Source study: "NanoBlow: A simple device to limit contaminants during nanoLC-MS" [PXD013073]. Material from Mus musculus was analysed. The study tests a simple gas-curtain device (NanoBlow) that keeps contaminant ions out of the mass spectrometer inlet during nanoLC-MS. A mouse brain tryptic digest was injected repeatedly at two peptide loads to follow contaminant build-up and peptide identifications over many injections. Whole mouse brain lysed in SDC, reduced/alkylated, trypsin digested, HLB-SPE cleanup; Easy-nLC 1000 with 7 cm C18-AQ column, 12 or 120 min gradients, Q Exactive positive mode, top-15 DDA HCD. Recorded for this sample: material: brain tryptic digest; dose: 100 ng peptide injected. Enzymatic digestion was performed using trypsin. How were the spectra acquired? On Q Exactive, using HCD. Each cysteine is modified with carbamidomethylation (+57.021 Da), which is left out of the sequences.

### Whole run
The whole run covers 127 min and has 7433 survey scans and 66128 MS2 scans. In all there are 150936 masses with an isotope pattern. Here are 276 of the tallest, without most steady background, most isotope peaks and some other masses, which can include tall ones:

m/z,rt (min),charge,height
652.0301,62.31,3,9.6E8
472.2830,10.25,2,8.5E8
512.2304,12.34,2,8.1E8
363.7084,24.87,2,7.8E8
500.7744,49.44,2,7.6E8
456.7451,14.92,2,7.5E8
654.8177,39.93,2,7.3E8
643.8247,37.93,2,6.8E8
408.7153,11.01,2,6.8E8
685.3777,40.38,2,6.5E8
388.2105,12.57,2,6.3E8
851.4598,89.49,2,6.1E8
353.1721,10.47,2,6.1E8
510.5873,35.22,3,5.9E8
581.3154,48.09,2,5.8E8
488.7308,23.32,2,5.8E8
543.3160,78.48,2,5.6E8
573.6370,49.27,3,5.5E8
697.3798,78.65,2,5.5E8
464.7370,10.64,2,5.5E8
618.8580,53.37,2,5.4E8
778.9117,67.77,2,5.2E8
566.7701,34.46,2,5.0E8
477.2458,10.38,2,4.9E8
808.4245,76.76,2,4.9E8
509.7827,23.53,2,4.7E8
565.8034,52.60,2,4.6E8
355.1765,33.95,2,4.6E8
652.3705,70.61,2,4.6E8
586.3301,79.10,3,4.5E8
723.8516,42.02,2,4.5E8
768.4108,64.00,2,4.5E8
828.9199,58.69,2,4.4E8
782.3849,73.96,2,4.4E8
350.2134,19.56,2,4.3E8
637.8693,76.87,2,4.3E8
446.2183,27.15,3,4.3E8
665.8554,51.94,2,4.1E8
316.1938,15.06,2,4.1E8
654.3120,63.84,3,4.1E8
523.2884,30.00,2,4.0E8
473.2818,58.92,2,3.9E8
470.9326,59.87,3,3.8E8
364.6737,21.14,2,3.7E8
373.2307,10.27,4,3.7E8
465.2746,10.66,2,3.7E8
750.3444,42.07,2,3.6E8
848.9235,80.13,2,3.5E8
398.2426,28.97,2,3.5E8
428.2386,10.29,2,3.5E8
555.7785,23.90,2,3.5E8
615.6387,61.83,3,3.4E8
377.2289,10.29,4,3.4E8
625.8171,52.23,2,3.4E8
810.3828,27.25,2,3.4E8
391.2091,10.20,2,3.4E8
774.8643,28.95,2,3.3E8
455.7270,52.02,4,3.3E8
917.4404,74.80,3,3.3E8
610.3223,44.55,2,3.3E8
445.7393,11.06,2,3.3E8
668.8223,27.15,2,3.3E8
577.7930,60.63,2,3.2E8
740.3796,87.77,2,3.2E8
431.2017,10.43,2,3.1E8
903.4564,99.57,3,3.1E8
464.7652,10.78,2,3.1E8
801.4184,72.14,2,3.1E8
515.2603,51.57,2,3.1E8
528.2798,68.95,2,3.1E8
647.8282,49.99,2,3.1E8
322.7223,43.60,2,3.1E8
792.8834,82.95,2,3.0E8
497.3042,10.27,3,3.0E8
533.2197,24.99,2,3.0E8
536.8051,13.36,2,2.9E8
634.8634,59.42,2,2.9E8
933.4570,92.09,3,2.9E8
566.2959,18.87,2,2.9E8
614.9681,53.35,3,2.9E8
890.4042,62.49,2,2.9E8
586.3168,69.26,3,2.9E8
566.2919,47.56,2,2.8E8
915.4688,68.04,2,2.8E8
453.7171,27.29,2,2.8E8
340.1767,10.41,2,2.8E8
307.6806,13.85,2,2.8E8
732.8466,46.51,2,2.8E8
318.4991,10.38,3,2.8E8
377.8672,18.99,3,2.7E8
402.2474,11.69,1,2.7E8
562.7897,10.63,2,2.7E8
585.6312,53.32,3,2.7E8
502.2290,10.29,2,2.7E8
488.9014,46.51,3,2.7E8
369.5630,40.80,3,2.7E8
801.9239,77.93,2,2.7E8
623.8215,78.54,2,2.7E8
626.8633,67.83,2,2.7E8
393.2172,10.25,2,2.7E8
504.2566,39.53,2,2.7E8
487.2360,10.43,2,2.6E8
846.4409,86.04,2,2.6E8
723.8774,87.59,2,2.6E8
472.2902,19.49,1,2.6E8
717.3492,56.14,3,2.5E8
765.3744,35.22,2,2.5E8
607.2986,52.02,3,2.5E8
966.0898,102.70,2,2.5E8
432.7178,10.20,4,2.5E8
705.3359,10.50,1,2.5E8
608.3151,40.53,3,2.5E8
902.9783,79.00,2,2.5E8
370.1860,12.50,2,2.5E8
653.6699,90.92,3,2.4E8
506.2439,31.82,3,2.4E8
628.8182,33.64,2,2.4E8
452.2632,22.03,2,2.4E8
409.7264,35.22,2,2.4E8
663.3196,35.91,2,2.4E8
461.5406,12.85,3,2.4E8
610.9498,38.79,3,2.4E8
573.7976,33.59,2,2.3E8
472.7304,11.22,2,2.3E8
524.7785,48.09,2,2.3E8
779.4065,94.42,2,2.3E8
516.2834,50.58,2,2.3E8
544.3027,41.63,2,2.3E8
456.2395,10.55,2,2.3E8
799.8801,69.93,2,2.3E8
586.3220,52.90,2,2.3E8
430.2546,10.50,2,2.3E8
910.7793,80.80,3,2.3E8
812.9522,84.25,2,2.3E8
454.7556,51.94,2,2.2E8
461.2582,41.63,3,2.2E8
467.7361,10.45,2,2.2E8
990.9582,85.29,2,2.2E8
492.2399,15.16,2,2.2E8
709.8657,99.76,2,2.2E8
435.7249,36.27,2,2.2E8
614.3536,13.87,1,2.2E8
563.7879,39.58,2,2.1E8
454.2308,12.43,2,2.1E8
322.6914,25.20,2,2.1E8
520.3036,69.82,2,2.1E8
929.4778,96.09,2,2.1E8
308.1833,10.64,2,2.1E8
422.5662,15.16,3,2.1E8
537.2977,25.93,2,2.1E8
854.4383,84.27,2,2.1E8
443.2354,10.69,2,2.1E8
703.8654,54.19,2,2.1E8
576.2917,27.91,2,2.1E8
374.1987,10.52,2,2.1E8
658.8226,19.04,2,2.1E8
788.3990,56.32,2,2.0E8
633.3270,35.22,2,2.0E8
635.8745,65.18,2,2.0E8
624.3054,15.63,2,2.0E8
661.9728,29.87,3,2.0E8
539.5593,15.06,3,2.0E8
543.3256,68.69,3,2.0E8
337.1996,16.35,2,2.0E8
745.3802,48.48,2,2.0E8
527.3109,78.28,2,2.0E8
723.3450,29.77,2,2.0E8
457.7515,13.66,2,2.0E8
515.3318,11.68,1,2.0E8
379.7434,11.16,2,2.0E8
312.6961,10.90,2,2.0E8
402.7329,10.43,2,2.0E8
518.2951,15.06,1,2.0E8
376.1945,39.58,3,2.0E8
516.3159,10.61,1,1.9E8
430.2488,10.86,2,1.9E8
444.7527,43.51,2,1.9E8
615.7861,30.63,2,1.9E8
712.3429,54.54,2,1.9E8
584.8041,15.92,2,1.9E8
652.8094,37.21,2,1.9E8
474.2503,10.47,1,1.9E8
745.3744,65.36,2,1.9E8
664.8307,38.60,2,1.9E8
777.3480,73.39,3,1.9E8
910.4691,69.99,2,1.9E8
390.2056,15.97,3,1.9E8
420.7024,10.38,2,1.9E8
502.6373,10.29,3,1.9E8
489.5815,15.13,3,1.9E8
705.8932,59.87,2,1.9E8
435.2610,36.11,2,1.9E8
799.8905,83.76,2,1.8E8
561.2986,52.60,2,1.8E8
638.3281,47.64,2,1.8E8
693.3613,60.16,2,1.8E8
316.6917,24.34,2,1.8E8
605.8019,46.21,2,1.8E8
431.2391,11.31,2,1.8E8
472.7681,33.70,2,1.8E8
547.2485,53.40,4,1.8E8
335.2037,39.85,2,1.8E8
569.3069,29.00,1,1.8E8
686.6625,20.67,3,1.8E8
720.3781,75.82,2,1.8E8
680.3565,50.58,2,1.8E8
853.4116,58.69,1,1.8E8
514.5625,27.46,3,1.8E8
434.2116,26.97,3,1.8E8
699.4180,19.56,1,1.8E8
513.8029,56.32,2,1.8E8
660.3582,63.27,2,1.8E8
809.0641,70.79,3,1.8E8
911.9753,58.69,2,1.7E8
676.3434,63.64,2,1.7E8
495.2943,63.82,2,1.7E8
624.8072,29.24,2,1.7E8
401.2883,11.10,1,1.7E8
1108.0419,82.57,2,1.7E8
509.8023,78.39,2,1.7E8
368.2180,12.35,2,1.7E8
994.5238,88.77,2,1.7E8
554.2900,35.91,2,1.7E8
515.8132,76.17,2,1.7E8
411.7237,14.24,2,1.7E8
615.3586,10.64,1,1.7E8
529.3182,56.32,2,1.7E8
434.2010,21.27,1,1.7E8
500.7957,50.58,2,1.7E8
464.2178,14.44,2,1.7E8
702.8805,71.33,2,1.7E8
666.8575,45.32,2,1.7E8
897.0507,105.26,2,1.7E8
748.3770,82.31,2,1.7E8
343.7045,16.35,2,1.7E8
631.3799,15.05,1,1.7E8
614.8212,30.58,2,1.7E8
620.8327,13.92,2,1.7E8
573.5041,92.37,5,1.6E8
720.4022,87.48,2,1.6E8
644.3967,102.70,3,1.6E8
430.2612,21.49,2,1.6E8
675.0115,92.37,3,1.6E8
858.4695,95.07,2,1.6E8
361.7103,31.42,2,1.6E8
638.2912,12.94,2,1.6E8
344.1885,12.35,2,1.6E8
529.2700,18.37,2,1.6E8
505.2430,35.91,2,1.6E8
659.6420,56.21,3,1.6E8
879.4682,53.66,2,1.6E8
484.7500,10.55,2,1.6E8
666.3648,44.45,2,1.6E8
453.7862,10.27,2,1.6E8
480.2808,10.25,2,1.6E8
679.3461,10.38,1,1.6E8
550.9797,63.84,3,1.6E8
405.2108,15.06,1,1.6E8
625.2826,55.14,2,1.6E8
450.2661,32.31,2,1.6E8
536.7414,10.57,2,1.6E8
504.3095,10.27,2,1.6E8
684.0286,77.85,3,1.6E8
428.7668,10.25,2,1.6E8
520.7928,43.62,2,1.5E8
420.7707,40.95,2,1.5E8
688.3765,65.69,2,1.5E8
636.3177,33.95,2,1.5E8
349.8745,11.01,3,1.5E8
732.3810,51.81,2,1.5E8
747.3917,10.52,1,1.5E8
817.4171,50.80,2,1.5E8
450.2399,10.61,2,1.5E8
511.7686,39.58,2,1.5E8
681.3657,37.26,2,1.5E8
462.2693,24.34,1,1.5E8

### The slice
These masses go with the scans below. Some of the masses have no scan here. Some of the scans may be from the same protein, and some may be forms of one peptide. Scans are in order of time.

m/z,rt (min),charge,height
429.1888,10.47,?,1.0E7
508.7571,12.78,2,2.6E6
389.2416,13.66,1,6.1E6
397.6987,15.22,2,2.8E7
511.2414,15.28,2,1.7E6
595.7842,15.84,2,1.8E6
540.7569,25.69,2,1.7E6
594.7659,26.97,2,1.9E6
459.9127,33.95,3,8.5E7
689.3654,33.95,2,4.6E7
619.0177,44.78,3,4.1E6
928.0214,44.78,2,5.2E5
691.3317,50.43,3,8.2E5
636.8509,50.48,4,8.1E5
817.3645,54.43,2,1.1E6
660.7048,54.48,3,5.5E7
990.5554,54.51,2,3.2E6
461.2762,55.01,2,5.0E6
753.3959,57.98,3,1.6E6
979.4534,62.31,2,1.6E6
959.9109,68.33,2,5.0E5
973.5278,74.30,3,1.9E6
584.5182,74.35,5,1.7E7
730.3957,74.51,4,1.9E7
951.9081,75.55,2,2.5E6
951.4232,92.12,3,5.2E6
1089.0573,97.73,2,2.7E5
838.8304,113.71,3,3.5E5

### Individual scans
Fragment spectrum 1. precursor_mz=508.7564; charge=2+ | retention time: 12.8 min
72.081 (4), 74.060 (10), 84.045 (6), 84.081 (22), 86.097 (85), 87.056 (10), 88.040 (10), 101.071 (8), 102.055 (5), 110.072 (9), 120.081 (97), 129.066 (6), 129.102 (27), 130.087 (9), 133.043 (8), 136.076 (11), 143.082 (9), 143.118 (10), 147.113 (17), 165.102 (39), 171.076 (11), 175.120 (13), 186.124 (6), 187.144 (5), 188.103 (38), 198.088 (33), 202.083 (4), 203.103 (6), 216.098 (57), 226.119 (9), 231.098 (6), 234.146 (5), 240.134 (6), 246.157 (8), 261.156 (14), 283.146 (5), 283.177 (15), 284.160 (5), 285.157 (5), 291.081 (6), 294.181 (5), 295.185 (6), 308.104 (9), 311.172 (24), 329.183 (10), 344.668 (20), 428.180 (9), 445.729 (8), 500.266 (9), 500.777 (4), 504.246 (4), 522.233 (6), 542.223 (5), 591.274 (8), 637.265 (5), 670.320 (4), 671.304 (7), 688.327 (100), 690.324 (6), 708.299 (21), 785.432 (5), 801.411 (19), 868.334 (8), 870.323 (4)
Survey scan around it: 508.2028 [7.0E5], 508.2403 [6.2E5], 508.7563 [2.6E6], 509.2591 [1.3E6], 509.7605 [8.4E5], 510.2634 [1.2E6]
Match: NTLPSNENK
How sure: 99%
Runners-up: none found
Protein: Thymosin beta 15b like (Tmsb15l, Q8C0W0)
Explained peaks:
imm(T): 74.060
imm(E-H2O): 84.045
imm(K-NH3): 84.081
imm(L/I): 86.097
a1: 87.056
imm(E): 102.055
y1-H2O: 129.102
y1-NH3: 130.087
y1: 147.113
a2: 188.103
b2-H2O: 198.088
int SN: 202.083
b2: 216.098
y2: 261.156
b3-H2O: 311.172
b3: 329.183
y6(2+): 344.668
int PSNE: 428.180
y4: 504.246
int PSNEN: 542.223
y5: 591.274
y6-H2O: 670.320
y6-NH3: 671.304
y6: 688.327
y7: 801.411

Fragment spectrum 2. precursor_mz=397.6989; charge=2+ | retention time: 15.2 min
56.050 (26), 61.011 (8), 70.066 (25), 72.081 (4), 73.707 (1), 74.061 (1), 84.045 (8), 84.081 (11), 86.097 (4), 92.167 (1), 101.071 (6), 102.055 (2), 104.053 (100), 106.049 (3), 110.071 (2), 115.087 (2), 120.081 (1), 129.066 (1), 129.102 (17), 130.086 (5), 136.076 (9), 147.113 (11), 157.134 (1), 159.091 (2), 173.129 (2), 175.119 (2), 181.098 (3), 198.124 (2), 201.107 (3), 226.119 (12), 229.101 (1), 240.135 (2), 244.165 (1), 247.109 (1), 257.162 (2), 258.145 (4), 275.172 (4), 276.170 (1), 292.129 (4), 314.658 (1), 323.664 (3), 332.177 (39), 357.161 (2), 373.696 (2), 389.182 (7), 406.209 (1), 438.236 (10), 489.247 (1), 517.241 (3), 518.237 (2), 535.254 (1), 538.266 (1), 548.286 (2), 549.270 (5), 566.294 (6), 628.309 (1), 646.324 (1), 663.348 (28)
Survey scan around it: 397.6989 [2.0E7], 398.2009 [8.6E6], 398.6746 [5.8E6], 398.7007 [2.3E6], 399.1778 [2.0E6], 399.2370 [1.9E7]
Match: KEMSGSR
How sure: 75%
Runners-up: none found
Protein: PDZ domain-containing protein 2 (Pdzd2, E9Q1M1), if the peptide is right
Explained peaks:
imm(E-H2O): 84.045
imm(K-NH3): 84.081
imm(E): 102.055
imm(M): 104.053
y1: 175.119
b2-H2O: 240.135
b2: 258.145
b3: 389.182
y4: 406.209

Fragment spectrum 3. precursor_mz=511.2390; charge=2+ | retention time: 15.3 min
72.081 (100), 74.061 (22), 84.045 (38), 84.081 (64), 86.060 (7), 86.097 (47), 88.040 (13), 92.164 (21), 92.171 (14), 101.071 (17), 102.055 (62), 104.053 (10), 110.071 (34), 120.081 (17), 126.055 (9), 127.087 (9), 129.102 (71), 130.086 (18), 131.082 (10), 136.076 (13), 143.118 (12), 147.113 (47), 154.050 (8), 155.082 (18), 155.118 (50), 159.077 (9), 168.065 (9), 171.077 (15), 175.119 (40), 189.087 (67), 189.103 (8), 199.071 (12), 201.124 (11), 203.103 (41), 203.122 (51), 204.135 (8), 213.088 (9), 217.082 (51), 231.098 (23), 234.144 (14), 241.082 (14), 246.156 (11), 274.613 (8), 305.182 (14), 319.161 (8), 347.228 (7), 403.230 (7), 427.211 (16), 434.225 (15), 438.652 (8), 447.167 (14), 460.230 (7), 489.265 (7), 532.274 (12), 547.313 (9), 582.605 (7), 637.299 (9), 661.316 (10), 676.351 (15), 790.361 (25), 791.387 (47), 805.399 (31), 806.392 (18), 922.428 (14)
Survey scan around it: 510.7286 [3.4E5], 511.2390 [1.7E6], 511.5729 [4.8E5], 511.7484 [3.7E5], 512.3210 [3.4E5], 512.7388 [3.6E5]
Match: SEEELEASK
How sure: 99%
Runners-up: none found
Protein: [F-actin]-monooxygenase MICAL3 (Mical3, Q8CJ19)
Explained peaks:
imm(E-H2O): 84.045
imm(K-NH3): 84.081
imm(L/I): 86.097
imm(E): 102.055
y1-H2O: 129.102
y1-NH3: 130.086
y1: 147.113
a2: 189.087
b2-H2O: 199.071
b2: 217.082
y2: 234.144
y3: 305.182
y4: 434.225
y5: 547.313
y6: 676.351
y7: 805.399

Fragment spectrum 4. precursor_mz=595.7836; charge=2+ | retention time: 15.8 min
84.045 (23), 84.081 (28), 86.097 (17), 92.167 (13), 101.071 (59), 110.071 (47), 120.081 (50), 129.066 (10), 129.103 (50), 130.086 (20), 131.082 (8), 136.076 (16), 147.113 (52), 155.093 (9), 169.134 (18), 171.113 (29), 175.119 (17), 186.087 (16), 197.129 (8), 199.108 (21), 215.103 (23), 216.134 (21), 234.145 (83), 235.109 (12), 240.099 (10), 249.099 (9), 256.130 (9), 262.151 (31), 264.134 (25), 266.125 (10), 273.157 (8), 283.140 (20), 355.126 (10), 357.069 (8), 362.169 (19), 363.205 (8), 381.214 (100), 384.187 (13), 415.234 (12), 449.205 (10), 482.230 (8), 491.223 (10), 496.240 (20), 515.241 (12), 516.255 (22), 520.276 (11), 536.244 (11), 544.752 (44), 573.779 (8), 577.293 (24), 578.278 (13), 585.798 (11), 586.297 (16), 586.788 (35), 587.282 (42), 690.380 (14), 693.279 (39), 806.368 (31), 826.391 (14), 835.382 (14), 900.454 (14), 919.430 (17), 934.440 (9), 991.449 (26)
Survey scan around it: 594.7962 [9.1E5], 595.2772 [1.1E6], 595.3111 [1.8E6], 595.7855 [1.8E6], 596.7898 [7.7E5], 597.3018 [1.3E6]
Match: QDQEGLASAGSK
How sure: 75%
Runners-up: none found
Protein: Family with sequence similarity 171, member A1 (Fam171a1, A2ATK9), if the peptide is right
Explained peaks:
imm(E-H2O): 84.045
imm(K-NH3): 84.081
imm(L/I): 86.097
a1: 101.071
y1-H2O: 129.103
y1-NH3: 130.086
y1: 147.113
y2-H2O: 216.134
y2: 234.145
y3-H2O: 273.157
b3-NH3: 355.126
y6: 520.276
precursor-H2O(2+): 586.788
precursor-NH3(2+): 587.282
y8: 690.380

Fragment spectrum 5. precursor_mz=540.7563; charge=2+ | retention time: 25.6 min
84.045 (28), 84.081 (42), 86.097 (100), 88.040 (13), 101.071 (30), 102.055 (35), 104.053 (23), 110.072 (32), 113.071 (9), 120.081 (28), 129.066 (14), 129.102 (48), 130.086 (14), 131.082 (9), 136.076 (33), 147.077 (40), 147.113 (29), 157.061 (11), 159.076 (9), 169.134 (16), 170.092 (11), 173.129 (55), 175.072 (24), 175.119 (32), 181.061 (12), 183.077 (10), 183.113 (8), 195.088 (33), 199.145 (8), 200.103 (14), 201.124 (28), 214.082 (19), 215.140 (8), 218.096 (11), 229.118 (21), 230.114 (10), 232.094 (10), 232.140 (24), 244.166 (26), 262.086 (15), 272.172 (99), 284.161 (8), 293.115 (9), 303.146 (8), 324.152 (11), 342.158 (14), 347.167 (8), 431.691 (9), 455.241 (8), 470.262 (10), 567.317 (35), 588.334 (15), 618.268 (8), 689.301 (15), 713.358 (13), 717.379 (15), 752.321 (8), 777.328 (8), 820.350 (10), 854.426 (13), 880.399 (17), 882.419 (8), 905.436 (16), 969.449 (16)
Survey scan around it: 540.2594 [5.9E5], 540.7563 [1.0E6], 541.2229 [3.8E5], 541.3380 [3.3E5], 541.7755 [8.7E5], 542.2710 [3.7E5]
Match: SSGMEAQLEK with an M+1 precursor
How sure: 80%
Runners-up: none found
Explained peaks:
imm(E-H2O): 84.045
imm(K-NH3): 84.081
imm(L/I): 86.097
imm(Q): 101.071
imm(E): 102.055
imm(M): 104.053
y1-H2O: 129.102
y1-NH3: 130.086
a2: 147.077
y1: 147.113
b2-H2O: 157.061
b2: 175.072
b3-H2O: 214.082
b3: 232.094
y5: 588.334
y6: 717.379
y8: 905.436

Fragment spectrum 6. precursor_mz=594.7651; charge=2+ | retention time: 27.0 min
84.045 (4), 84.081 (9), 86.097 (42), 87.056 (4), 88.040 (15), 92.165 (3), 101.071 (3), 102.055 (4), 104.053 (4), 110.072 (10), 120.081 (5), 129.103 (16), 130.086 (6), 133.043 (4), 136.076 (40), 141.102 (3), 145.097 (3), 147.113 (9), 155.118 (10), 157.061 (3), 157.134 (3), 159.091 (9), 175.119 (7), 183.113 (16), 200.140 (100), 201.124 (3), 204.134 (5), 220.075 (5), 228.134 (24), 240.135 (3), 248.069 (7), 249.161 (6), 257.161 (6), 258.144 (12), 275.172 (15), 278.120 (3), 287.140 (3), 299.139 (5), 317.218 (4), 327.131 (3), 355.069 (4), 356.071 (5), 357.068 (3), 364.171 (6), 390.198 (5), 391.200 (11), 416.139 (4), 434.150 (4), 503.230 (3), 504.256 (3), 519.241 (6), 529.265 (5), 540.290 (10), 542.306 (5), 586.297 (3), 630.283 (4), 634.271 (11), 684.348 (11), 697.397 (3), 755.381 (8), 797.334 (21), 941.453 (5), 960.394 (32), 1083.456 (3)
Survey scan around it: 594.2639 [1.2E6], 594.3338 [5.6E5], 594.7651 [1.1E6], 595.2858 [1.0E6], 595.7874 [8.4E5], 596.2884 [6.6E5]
Match: NLYYDEDQK with an M+1 precursor
How sure: 90%
Runners-up: none found
Protein: Carbonic anhydrase 4 (Ca4, Q64444)
Explained peaks:
imm(E-H2O): 84.045
imm(K-NH3): 84.081
imm(L/I): 86.097
a1: 87.056
imm(D): 88.040
imm(Q): 101.071
imm(E): 102.055
y1-H2O: 129.103
y1-NH3: 130.086
imm(Y): 136.076
y1: 147.113
a2: 200.140
b2: 228.134
y2-H2O: 257.161
y2-NH3: 258.144
y2: 275.172
y3: 390.198
b3: 391.200
y4: 519.241
y5: 634.271
y6: 797.334
y7: 960.394

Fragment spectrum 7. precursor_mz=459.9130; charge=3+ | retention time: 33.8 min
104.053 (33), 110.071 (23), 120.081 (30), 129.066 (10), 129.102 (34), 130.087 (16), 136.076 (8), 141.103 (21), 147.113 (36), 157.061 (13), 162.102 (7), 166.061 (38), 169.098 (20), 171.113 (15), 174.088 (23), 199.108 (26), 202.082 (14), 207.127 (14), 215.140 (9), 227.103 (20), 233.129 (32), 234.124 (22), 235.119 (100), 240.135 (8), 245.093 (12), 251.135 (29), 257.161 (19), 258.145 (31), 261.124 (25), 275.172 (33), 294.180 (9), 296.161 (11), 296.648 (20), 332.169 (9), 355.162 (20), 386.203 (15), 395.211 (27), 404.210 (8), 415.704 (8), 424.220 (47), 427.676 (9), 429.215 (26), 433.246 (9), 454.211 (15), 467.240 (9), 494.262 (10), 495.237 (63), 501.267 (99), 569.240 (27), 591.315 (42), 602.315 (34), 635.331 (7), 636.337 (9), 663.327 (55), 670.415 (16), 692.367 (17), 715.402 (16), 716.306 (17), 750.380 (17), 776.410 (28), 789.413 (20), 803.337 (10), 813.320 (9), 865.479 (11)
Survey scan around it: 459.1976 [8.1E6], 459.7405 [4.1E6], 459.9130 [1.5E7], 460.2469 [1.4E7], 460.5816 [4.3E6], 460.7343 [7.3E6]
Match: PHPYPALTPEQK
How sure: 99%
Runners-up: none found
Protein: Fructose-bisphosphate aldolase A (Aldoa, P05064)
Explained peaks:
imm(H): 110.071
y1-H2O: 129.102
y1-NH3: 130.087
imm(Y): 136.076
int PA-CO: 141.103
y1: 147.113
int PA: 169.098
int TP-CO: 171.113
int TP: 199.108
a2: 207.127
int LT: 215.140
int PE: 227.103
int PY-CO: 233.129
b2: 235.119
y4(2+): 251.135
y2-H2O: 257.161
y2-NH3: 258.145
int PY: 261.124
y2: 275.172
b5(2+): 296.648
b3: 332.169
int PEQ: 355.162
y3-H2O: 386.203
y3: 404.210
int PYPA: 429.215
y8-H2O(2+): 433.246
a4: 467.240
b4: 495.237
y4: 501.267
y5: 602.315
a6: 635.331
b6: 663.327
y6: 715.402
b7: 776.410
y8-H2O: 865.479
Probable co-eluting peptide: MPTPPSYK/2 at m/z 460.73, with y4 494.262, y5 591.315, y6 692.367, y7 789.413

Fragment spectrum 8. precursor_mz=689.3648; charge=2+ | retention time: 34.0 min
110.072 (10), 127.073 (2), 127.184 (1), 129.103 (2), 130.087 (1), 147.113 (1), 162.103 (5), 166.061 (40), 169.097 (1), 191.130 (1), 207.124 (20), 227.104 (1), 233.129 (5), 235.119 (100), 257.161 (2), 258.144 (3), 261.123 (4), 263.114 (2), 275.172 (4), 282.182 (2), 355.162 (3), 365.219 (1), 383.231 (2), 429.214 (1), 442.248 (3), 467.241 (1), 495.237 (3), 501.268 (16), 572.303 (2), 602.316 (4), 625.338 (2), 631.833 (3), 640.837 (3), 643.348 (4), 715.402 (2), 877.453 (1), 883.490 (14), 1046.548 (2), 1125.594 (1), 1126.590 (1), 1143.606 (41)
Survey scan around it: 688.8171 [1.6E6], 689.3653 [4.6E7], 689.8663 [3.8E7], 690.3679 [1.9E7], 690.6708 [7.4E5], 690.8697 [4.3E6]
Same neutral mass as scan 7, in a different charge state and at about the same time. Shared peaks include that scan's b2, b4, y1, y2, y4, y5 and y6.
Match: PHPYPALTPEQK
How sure: 99%
Runners-up: none found
Protein: Fructose-bisphosphate aldolase A (Aldoa, P05064)
Explained peaks:
imm(H): 110.072
y1-H2O: 129.103
y1-NH3: 130.087
y1: 147.113
int PA: 169.097
a2: 207.124
int PE: 227.104
int PY-CO: 233.129
b2: 235.119
y2-H2O: 257.161
y2-NH3: 258.144
int PY: 261.123
y2: 275.172
int PAL: 282.182
int PEQ: 355.162
int PALT: 383.231
int PYPA: 429.214
y8(2+): 442.248
a4: 467.241
b4: 495.237
y4: 501.268
y10(2+): 572.303
y5: 602.316
y11-H2O(2+): 631.833
y11(2+): 640.837
int PYPALT: 643.348
y6: 715.402
b8: 877.453
y8: 883.490
y9: 1046.548
y10-H2O: 1125.594
y10-H2O isotope: 1126.590
y10: 1143.606

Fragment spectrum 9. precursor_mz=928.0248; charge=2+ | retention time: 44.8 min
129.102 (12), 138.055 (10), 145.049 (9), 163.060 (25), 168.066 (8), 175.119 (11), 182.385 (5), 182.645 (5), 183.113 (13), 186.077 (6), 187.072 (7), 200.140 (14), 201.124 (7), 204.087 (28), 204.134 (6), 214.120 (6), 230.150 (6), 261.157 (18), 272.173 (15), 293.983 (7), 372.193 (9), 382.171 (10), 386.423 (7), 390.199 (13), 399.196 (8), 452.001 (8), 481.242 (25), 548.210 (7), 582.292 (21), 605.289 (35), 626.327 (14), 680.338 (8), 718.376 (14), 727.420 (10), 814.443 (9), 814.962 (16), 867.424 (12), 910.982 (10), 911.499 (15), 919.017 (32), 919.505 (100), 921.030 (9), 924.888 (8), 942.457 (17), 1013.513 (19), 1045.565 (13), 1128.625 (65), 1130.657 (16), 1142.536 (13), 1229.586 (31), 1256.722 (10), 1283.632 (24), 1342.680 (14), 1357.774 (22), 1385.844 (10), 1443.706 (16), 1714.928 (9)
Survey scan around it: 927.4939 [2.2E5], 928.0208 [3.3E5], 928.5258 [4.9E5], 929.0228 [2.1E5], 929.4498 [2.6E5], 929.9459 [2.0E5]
Match: QVGNVTKPTVIISQEGGK
How sure: 99%
Runners-up: none found
Protein: Fatty acid-binding protein, brain (Fabp7, P51880)
Explained peaks:
y1-H2O: 129.102
int VT-H2O: 183.113
int EG: 187.072
a2: 200.140
int VT: 201.124
y2: 204.134
int NV: 214.120
int TK: 230.150
y3: 261.157
y4-H2O: 372.193
b4-NH3: 382.171
y4: 390.199
b4: 399.196
b5-NH3: 481.242
b6-NH3: 582.292
y6: 605.289
y7: 718.376
b7: 727.420
y16(2+): 814.443
precursor-H2O(2+): 919.017
precursor-NH3(2+): 919.505
y11: 1128.625
y12: 1256.722
y13: 1357.774

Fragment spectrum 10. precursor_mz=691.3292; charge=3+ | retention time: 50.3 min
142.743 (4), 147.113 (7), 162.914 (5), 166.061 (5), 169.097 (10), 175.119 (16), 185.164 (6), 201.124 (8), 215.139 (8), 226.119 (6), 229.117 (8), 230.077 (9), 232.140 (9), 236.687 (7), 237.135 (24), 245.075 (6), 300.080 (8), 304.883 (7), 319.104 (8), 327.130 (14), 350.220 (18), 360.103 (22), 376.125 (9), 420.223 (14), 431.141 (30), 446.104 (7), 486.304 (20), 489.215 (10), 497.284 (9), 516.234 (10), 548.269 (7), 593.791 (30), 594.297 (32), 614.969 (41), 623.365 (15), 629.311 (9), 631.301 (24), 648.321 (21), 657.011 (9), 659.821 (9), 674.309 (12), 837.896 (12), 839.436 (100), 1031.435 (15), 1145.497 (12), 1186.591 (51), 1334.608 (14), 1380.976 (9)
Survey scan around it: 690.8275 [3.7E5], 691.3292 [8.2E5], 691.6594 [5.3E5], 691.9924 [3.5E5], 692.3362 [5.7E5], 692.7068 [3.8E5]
Match: DNPAGCTGLPSYSEHPTLR
How sure: 90%
Runners-up: none found
Protein: NHS-like protein 2 (Nhsl2, B1AXH1)
Explained peaks:
y1: 175.119
int PAG: 226.119
b2: 230.077
int GCT: 319.104
b3: 327.130
y7(2+): 420.223
y4: 486.304
y10(2+): 593.791
y10(2+) isotope: 594.297
y17(3+): 614.969
y5: 623.365
y15(2+): 837.896
y7: 839.436
y10: 1186.591

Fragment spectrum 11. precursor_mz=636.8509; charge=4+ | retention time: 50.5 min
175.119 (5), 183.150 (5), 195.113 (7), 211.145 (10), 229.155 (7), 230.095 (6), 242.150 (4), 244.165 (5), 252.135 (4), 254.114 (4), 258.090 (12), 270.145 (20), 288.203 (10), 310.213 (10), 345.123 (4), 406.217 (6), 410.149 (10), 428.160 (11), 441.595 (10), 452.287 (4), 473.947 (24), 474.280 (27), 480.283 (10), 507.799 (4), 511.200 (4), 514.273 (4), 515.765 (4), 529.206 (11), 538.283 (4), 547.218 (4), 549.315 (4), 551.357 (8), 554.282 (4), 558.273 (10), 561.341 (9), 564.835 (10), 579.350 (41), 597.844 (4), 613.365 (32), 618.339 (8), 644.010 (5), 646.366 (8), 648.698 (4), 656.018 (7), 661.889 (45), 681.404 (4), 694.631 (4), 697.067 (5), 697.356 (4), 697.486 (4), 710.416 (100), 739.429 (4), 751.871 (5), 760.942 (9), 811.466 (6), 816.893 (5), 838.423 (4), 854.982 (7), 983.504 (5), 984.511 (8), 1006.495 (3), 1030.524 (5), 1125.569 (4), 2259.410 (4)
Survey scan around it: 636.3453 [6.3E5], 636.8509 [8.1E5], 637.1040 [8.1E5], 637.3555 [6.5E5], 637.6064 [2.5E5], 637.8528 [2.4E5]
Match: PATPLVPCSTTPPPPPPRPPSRPK
How sure: 99%
Runners-up: none found
Protein: SH3-containing GRB2-like protein 3-interacting protein 1 (Sgip1, Q8VD37)
Explained peaks:
int PL-CO: 183.150
int PP: 195.113
int PL: 211.145
int PC-CO: 230.095
a3: 242.150
y2: 244.165
b3-H2O: 252.135
int PC: 258.090
b3: 270.145
int PLV: 310.213
int PCS: 345.123
y12(3+): 441.595
a5: 452.287
y13(3+): 473.947
y13(3+) isotope: 474.280
b5: 480.283
y9-NH3(2+): 507.799
int PCSTT: 547.218
a6: 551.357
b6-H2O: 561.341
y10(2+): 564.835
b6: 579.350
y11(2+): 613.365
y18(3+): 656.018
y12(2+): 661.889
y6: 681.404
y13(2+): 710.416
y14(2+): 760.942
y15(2+): 811.466
y16(2+): 854.982
b10-H2O: 1006.495
b11: 1125.569

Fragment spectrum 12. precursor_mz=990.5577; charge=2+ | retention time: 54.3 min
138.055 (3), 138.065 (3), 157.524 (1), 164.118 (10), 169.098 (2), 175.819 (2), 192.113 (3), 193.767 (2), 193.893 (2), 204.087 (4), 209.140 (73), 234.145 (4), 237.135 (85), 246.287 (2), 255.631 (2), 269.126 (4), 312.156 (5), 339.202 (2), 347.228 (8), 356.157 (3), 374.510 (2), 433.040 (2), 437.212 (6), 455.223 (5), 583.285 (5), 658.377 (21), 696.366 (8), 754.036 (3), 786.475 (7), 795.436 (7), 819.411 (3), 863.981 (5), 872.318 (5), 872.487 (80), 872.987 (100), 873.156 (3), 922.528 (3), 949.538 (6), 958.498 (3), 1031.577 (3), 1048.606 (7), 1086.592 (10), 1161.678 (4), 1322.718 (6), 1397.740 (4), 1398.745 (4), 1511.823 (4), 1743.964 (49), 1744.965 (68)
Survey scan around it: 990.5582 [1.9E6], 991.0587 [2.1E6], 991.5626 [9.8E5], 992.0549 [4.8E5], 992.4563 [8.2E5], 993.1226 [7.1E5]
Match: HVPGGGSVQIVYKPVDLSK
How sure: 99%
Runners-up: none found
Protein: Microtubule-associated protein tau (Mapt, P10637)
Explained peaks:
a2: 209.140
y2: 234.145
b2: 237.135
int PGGG: 269.126
int PVD: 312.156
y3: 347.228
int PGGGS: 356.157
int PGGGSV: 455.223
y6: 658.377
y7: 786.475
b9: 819.411
y17-NH3(2+): 863.981
y17(2+): 872.487
y17(2+) isotope: 872.987
y8: 949.538
b11: 1031.577
y9: 1048.606
y10: 1161.678
b13: 1322.718
y17: 1743.964
y17 isotope: 1744.965

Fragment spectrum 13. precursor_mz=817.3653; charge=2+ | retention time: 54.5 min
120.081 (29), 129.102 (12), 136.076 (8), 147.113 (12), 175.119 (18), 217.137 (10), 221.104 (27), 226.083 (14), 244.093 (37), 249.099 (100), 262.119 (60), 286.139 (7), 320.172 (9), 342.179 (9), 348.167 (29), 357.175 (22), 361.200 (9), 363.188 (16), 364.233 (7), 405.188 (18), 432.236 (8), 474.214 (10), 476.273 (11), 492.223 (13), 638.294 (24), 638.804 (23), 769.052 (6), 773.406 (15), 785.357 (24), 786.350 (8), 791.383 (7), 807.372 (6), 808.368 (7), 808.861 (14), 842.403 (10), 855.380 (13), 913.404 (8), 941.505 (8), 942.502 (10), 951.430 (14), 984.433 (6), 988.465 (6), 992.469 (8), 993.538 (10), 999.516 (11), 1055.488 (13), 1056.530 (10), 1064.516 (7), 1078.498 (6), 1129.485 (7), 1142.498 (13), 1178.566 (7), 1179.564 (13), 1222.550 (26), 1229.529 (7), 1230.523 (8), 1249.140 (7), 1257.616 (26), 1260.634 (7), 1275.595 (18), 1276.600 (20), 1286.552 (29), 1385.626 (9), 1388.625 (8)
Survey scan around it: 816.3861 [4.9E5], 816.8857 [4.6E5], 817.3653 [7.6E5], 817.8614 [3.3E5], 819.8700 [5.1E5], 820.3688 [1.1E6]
Match: (pyro)-QHVGSSAEFM(ox)EAWR
How sure: 99%
Runners-up: none found
Protein: Calretinin (Calb2, Q08331)
Explained peaks:
imm(F): 120.081
y1: 175.119
a2: 221.104
b2: 249.099
a3: 320.172
b3: 348.167
y2: 361.200
b4: 405.188
y3: 432.236
b5-H2O: 474.214
b5: 492.223
precursor-CH4SO(2+): 785.357
y6-CH4SO: 791.383
y6: 855.380
y7: 984.433
y9-CH4SO: 1078.498
y9: 1142.498
y11-CH4SO: 1222.550
y10: 1229.529
y10 isotope: 1230.523
y11: 1286.552
y12: 1385.626

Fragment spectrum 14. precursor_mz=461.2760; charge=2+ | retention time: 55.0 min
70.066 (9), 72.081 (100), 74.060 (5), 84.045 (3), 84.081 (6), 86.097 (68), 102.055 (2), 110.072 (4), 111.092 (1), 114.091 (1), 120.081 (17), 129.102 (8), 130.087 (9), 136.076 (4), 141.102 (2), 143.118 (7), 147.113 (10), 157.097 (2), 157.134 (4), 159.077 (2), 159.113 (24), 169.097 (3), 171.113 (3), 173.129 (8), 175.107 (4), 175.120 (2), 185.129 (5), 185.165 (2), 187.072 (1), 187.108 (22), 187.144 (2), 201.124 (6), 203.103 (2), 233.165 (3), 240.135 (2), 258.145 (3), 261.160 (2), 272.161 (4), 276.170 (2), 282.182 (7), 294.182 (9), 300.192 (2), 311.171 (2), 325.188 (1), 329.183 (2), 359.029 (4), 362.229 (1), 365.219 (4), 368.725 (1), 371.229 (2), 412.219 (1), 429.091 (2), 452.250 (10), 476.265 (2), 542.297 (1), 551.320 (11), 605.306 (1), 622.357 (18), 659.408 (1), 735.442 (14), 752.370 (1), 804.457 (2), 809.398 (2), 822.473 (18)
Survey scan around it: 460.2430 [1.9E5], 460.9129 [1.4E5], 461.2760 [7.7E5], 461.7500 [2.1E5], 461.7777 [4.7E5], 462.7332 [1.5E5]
Match: VSLAVSAFK
How sure: 99%
Runners-up: none found
Protein: PHD finger protein 24 (Phf24, Q80TL4)
Explained peaks:
imm(V): 72.081
imm(K-NH3): 84.081
imm(L/I): 86.097
imm(F): 120.081
y1-H2O: 129.102
y1-NH3: 130.087
int AV-CO: 143.118
y1: 147.113
int LA-CO: 157.134
int SA: 159.077
a2: 159.113
b2-H2O: 169.097
int AV: 171.113
int SL-CO: 173.129
int LA: 185.129
b2: 187.108
int SL: 201.124
int AVS-H2O: 240.135
int AVS: 258.145
int SLA: 272.161
y2-H2O: 276.170
b3-H2O: 282.182
y2: 294.182
b3: 300.192
int AVSA: 329.183
y3: 365.219
b4: 371.229
y4: 452.250
y5: 551.320
y6: 622.357
y7: 735.442
y8-H2O: 804.457
y8: 822.473

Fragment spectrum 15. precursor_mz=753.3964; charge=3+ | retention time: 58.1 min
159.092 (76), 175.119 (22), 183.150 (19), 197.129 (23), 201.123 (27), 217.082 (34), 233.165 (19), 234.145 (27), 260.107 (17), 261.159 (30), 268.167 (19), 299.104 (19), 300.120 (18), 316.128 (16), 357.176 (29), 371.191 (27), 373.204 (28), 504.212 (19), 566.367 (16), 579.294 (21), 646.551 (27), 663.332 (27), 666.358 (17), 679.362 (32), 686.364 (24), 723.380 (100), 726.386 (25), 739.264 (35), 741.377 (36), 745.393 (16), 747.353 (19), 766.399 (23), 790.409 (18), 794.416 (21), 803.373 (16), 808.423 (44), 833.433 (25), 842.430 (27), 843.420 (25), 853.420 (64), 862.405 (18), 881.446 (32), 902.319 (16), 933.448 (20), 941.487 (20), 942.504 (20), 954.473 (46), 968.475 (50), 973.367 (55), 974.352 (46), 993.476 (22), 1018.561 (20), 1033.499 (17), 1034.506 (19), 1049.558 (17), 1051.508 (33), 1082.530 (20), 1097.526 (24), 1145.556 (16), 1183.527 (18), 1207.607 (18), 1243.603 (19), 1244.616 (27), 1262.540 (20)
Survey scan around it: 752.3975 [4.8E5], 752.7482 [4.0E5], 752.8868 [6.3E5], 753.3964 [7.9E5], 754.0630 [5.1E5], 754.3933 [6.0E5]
Match: GPTGPPSTLPLGTQTSSGSSTLSK
How sure: 90%
Runners-up: none found
Protein: Arf-GAP with SH3 domain, ANK repeat and PH domain-containing protein 1 (Asap1, Q9QWY8)
Explained peaks:
y2: 234.145
y7: 679.362
y8: 766.399
b9-H2O: 790.409
b9: 808.423
y9: 853.420
y10: 954.473
b11: 1018.561
y11: 1082.530

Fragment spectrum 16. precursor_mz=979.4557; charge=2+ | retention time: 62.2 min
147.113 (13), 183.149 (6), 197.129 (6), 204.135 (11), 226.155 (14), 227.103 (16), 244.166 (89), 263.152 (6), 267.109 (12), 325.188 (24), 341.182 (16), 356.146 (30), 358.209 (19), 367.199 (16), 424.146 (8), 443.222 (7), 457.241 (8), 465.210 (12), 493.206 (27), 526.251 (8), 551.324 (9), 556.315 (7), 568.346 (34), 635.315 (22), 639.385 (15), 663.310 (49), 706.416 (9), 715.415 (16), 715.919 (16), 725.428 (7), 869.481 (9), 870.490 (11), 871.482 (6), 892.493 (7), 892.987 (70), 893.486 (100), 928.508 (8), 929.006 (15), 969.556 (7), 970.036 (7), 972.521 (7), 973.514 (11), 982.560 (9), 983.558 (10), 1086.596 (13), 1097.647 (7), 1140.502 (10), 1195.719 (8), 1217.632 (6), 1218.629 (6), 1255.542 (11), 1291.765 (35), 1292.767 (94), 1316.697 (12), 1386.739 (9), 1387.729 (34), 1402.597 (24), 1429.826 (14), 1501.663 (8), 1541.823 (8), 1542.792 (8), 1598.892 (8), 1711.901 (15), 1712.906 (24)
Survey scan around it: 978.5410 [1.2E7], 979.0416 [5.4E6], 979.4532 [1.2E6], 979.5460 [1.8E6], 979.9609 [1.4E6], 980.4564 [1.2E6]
Match: ISQQVFDGNNMEDIYGK
How sure: 90%
Runners-up: none found
Protein: Mannose-6-phosphate isomerase (Mpi, Q924M7)
Explained peaks:
y1: 147.113
y2: 204.135
y3: 367.199
b4: 457.241
b5: 556.315
y10: 1140.502
y11: 1255.542
y12: 1402.597
y13: 1501.663

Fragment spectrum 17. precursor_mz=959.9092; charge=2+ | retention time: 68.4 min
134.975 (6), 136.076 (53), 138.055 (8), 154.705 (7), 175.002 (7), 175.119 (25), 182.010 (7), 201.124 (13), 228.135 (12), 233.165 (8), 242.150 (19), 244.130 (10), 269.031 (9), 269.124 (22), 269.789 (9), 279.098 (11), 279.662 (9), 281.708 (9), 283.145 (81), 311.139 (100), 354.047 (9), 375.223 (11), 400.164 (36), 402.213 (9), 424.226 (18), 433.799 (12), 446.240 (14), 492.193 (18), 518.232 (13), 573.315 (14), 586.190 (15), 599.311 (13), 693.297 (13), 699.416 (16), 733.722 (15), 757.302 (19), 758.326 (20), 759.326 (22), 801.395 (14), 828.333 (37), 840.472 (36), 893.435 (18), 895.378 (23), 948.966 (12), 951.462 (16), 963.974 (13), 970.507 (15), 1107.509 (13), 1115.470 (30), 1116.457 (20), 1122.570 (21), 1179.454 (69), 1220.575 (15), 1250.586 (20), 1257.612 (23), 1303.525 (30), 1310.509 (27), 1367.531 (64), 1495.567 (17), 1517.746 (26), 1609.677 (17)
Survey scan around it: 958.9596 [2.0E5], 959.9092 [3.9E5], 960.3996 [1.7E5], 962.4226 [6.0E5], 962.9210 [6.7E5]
Match: YFLQGMGYMASSCM(ox)TR
How sure: 99%
Runners-up: none found
Protein: Protein NDRG2 (Ndrg2, Q9QYG0)
Explained peaks:
imm(Y): 136.076
y1: 175.119
a2: 283.145
b2: 311.139
b3: 424.226
int FLQG: 446.240
y6-CH4SO: 693.297
y6: 757.302
y7: 828.333
y8-CH4SO: 895.378
y10-CH4SO: 1115.470
y10: 1179.454
y12-CH4SO: 1303.525
y11: 1310.509
y12: 1367.531
y13: 1495.567

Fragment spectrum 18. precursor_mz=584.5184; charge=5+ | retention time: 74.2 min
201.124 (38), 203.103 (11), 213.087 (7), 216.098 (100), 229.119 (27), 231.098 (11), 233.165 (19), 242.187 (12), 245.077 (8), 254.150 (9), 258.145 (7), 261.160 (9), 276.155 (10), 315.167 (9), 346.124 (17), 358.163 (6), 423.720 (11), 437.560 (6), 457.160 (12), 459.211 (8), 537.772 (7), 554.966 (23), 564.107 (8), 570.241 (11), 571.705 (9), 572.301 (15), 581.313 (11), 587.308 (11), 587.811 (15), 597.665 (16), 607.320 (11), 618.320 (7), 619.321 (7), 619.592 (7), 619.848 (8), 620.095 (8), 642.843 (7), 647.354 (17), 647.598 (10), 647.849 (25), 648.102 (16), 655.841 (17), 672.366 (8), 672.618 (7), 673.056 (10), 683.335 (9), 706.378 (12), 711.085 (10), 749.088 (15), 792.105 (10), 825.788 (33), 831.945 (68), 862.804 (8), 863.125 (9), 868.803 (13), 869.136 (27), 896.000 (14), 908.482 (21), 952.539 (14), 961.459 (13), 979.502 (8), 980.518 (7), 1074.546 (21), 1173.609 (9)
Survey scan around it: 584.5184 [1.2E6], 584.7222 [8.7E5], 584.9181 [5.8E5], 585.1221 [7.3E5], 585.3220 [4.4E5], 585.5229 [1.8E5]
Match: SQVETEDLILKPGVVHVIDIDRGEEK
How sure: 99%
Runners-up: none found
Protein: Aquaporin-4 (Aqp4, P55088)
Explained peaks:
int VE-CO: 201.124
y3(2+): 203.103
int ET-H2O: 213.087
b2: 216.098
int VE: 229.119
int ET: 231.098
int LK: 242.187
int ED: 245.077
int PGV: 254.150
y2-H2O: 258.145
y2: 276.155
b3: 315.167
int TED: 346.124
int EDL: 358.163
y7(2+): 423.720
y11(3+): 437.560
int VETE: 459.211
y9(2+): 537.772
y15(3+): 554.966
y10(2+): 587.308
y10(2+) isotope: 587.811
y16(3+): 597.665
y5: 618.320
y11(2+): 655.841
y18(3+): 673.056
y20(3+): 749.088
y21(3+): 792.105
y22(3+): 825.788
y15(2+): 831.945
y23(3+): 868.803
y23(3+) isotope: 869.136
y16(2+): 896.000
y17(2+): 952.539
y8: 961.459
y9: 1074.546
y10: 1173.609

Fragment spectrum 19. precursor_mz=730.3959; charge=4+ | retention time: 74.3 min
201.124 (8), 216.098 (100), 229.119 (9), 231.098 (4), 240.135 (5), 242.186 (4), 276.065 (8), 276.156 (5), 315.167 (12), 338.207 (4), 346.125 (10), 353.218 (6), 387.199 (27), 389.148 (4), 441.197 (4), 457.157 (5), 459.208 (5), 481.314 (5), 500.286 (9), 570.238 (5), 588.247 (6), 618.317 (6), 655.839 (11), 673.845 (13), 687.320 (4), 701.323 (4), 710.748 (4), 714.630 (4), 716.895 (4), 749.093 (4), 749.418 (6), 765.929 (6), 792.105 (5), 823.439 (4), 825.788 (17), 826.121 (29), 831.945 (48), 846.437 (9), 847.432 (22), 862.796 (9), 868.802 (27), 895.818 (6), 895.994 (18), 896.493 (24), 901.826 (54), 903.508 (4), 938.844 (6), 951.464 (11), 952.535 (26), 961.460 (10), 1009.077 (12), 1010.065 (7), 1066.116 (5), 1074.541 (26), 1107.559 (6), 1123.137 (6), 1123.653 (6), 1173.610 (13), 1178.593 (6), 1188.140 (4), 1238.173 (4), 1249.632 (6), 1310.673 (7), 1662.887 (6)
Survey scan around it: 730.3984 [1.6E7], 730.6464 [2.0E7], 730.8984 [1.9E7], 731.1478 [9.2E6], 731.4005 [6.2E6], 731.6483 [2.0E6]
The same neutral mass as scan 18, in a different charge state and at about the same time. Shared peaks include scan 18's y11(2+), y15(2+), y16(2+), y17(2+), y20(3+), y21(3+), y22(3+) and y23(3+).
Match: SQVETEDLILKPGVVHVIDIDRGEEK
How sure: 99%
Runners-up: none found
Protein: Aquaporin-4 (Aqp4, P55088)
Explained peaks:
int VE-CO: 201.124
b2: 216.098
int VE: 229.119
int ET: 231.098
int LK: 242.186
y2: 276.156
b3: 315.167
int TED: 346.125
int PGVV: 353.218
int VETE: 459.208
y5: 618.317
y11(2+): 655.839
y19(3+): 710.748
y20(3+): 749.093
y21(3+): 792.105
y15-NH3(2+): 823.439
y22(3+): 825.788
y22(3+) isotope: 826.121
y15(2+): 831.945
y7: 846.437
y23(3+): 868.802
y16(2+): 895.994
y16(2+) isotope: 896.493
y24(3+): 901.826
y17(2+): 952.535
y8: 961.460
y18(2+): 1009.077
y9: 1074.541
y20(2+): 1123.137
y10: 1173.610
y22(2+): 1238.173
y11: 1310.673
y15: 1662.887

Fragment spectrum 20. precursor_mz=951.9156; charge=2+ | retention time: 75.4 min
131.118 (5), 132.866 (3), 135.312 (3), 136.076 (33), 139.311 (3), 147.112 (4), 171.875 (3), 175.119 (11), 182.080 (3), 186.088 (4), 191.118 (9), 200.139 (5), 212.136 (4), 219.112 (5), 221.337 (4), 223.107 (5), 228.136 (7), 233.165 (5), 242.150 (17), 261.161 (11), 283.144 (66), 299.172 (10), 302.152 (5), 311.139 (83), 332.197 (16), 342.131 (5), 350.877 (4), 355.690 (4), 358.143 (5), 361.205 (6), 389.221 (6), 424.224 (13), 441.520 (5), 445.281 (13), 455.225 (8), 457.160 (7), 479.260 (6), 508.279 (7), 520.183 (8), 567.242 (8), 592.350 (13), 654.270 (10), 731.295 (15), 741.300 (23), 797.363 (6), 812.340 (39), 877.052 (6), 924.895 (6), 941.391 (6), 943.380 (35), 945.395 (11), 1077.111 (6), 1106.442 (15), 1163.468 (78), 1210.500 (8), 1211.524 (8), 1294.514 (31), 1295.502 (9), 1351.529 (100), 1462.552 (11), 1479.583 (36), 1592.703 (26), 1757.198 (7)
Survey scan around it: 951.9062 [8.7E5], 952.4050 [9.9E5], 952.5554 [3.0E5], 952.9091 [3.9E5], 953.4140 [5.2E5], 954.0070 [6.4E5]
Against scan 17, this peptide measures about 15.99 Da lighter. Recurring here: that scan's b2, b3 and y1. Shifted by that mass: that scan's y6 to 741.300, y7 to 812.340, y10 to 1163.468, y11 to 1294.514, y12 to 1351.529.
Match: YFLQGMGYMASSCMTR
How sure: 99%
Runners-up: none found
Protein: Protein NDRG2 (Ndrg2, Q9QYG0)
Explained peaks:
imm(Y): 136.076
y1: 175.119
int QG: 186.088
int FL-CO: 233.165
int LQ: 242.150
int FL: 261.161
a2: 283.144
int LQG: 299.172
b2: 311.139
int FLQ: 389.221
b3: 424.224
y4: 567.242
y5: 654.270
y13-H2O(2+): 731.295
y6: 741.300
b7: 797.363
y7: 812.340
y8: 943.380
y9: 1106.442
y10: 1163.468
y11: 1294.514
y12: 1351.529
y13-NH3: 1462.552
y13: 1479.583

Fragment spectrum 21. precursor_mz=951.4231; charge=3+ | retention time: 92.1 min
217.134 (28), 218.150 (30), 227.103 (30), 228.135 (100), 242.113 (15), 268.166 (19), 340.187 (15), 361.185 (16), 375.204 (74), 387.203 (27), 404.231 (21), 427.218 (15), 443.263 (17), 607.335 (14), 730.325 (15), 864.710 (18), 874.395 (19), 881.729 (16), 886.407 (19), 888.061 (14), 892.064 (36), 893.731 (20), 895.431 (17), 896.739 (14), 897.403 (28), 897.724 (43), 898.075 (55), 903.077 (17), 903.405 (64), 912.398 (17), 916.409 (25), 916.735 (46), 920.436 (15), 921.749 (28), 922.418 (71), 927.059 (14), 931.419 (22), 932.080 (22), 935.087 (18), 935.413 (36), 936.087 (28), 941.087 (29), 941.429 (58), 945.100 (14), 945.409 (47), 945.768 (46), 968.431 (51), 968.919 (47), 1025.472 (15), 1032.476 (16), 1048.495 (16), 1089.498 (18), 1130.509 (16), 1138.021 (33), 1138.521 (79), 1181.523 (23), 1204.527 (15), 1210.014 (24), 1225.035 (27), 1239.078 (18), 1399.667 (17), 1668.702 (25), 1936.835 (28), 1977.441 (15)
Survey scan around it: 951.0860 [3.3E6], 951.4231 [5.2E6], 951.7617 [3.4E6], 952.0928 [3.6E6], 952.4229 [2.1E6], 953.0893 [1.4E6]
Match: no peptide assigned

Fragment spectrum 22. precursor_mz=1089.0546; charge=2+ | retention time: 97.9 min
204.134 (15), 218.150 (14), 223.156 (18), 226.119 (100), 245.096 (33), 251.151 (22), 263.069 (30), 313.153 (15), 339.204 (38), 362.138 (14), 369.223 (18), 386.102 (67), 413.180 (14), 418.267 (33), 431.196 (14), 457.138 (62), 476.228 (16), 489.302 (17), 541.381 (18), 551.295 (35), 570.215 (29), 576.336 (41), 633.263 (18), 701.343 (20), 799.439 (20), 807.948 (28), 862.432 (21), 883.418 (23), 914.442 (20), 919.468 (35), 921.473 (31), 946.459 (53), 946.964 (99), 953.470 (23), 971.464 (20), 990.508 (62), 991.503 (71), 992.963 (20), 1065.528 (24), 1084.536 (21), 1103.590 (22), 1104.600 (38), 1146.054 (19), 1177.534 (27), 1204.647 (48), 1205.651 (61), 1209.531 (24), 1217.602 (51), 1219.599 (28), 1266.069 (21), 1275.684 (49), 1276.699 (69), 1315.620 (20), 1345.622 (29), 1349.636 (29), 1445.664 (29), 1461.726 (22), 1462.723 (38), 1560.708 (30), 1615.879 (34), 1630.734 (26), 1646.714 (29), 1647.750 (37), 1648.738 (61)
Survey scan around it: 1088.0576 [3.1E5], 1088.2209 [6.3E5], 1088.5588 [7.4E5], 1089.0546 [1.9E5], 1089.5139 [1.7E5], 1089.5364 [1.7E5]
Match: DM(ox)VDSPQLATLADEVSASLAK
How sure: 99%
Runners-up: none found
Protein: Microtubule-associated protein tau (Mapt, P10637)
Explained peaks:
y2: 218.150
b2: 263.069
b3: 362.138
y4: 418.267
y5: 489.302
y6: 576.336
y9: 919.468
y10: 990.508
y10 isotope: 991.503
y11: 1103.590
y12: 1204.647
y12 isotope: 1205.651
y13: 1275.684

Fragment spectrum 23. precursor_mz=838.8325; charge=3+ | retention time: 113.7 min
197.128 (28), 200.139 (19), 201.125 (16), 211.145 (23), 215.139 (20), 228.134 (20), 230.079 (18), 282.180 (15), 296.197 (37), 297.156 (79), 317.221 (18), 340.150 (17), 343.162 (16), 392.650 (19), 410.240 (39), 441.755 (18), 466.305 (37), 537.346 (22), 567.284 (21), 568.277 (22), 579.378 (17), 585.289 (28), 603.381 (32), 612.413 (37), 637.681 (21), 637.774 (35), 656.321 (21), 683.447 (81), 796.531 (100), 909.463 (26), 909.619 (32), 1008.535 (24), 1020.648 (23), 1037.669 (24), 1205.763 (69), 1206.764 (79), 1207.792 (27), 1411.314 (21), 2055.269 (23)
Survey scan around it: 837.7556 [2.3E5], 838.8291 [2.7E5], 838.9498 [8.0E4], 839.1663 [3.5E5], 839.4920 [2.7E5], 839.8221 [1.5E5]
Match: EIDNLAGPVVLSTPAQLIAPVVVAK
How sure: 90%
Runners-up: none found
Protein: Neurobeachin (Nbea, Q9EPN1)
Explained peaks:
int PV: 197.128
y2-H2O: 200.139
y2-NH3: 201.125
a2: 215.139
int NL: 228.134
int DN: 230.079
int IAP: 282.180
int PVV: 296.197
int PAQ: 297.156
y3: 317.221
b3-H2O: 340.150
int IDN: 343.162
int PAQL: 410.240
int PVVVA: 466.305
b5-H2O: 567.284
b5: 585.289
y12(2+): 603.381
y6: 612.413
b6: 656.321
y7: 683.447
y8: 796.531
b9: 909.463
y9: 909.619
b10: 1008.535
y10-NH3: 1020.648
y10: 1037.669
y12: 1205.763
y12 isotope: 1206.764

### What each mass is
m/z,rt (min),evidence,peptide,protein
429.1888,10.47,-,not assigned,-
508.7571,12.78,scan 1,NTLPSNENK,Tmsb15l
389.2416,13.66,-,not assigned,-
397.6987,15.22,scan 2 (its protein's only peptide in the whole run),KEMSGSR (uncertain),"Pdzd2, if the peptide is right (rests on one peptide)"
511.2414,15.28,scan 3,SEEELEASK,Mical3
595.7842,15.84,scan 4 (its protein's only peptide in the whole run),QDQEGLASAGSK (uncertain),"Fam171a1, if the peptide is right (rests on one peptide)"
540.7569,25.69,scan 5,SSGMEAQLEK with an M+1 precursor (uncertain),-
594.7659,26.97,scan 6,NLYYDEDQK with an M+1 precursor,Ca4
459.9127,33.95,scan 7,PHPYPALTPEQK,Aldoa
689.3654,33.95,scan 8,PHPYPALTPEQK,Aldoa
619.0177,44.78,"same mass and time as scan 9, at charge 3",QVGNVTKPTVIISQEGGK,Fabp7
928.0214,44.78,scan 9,QVGNVTKPTVIISQEGGK,Fabp7
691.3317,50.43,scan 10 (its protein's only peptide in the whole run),DNPAGCTGLPSYSEHPTLR,Nhsl2 (rests on one peptide)
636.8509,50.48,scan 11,PATPLVPCSTTPPPPPPRPPSRPK,Sgip1
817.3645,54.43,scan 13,(pyro)-QHVGSSAEFM(ox)EAWR,Calb2
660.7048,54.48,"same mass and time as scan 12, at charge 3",HVPGGGSVQIVYKPVDLSK,Mapt
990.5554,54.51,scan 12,HVPGGGSVQIVYKPVDLSK,Mapt
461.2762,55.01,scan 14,VSLAVSAFK,Phf24
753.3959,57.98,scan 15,GPTGPPSTLPLGTQTSSGSSTLSK,Asap1
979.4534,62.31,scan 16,ISQQVFDGNNMEDIYGK,Mpi
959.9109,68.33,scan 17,YFLQGMGYMASSCM(ox)TR,Ndrg2
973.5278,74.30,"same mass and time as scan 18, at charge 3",SQVETEDLILKPGVVHVIDIDRGEEK,Aqp4
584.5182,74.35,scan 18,SQVETEDLILKPGVVHVIDIDRGEEK,Aqp4
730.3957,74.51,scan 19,SQVETEDLILKPGVVHVIDIDRGEEK,Aqp4
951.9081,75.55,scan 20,YFLQGMGYMASSCMTR,Ndrg2
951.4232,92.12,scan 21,not assigned,-
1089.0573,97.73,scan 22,DM(ox)VDSPQLATLADEVSASLAK,Mapt
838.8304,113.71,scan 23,EIDNLAGPVVLSTPAQLIAPVVVAK,Nbea

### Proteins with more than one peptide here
- Scans 12 and 22: 2 peptides of Microtubule-associated protein tau (Mapt, P10637). These scans cover residues 591-609 and 710-730 of its 733 residues.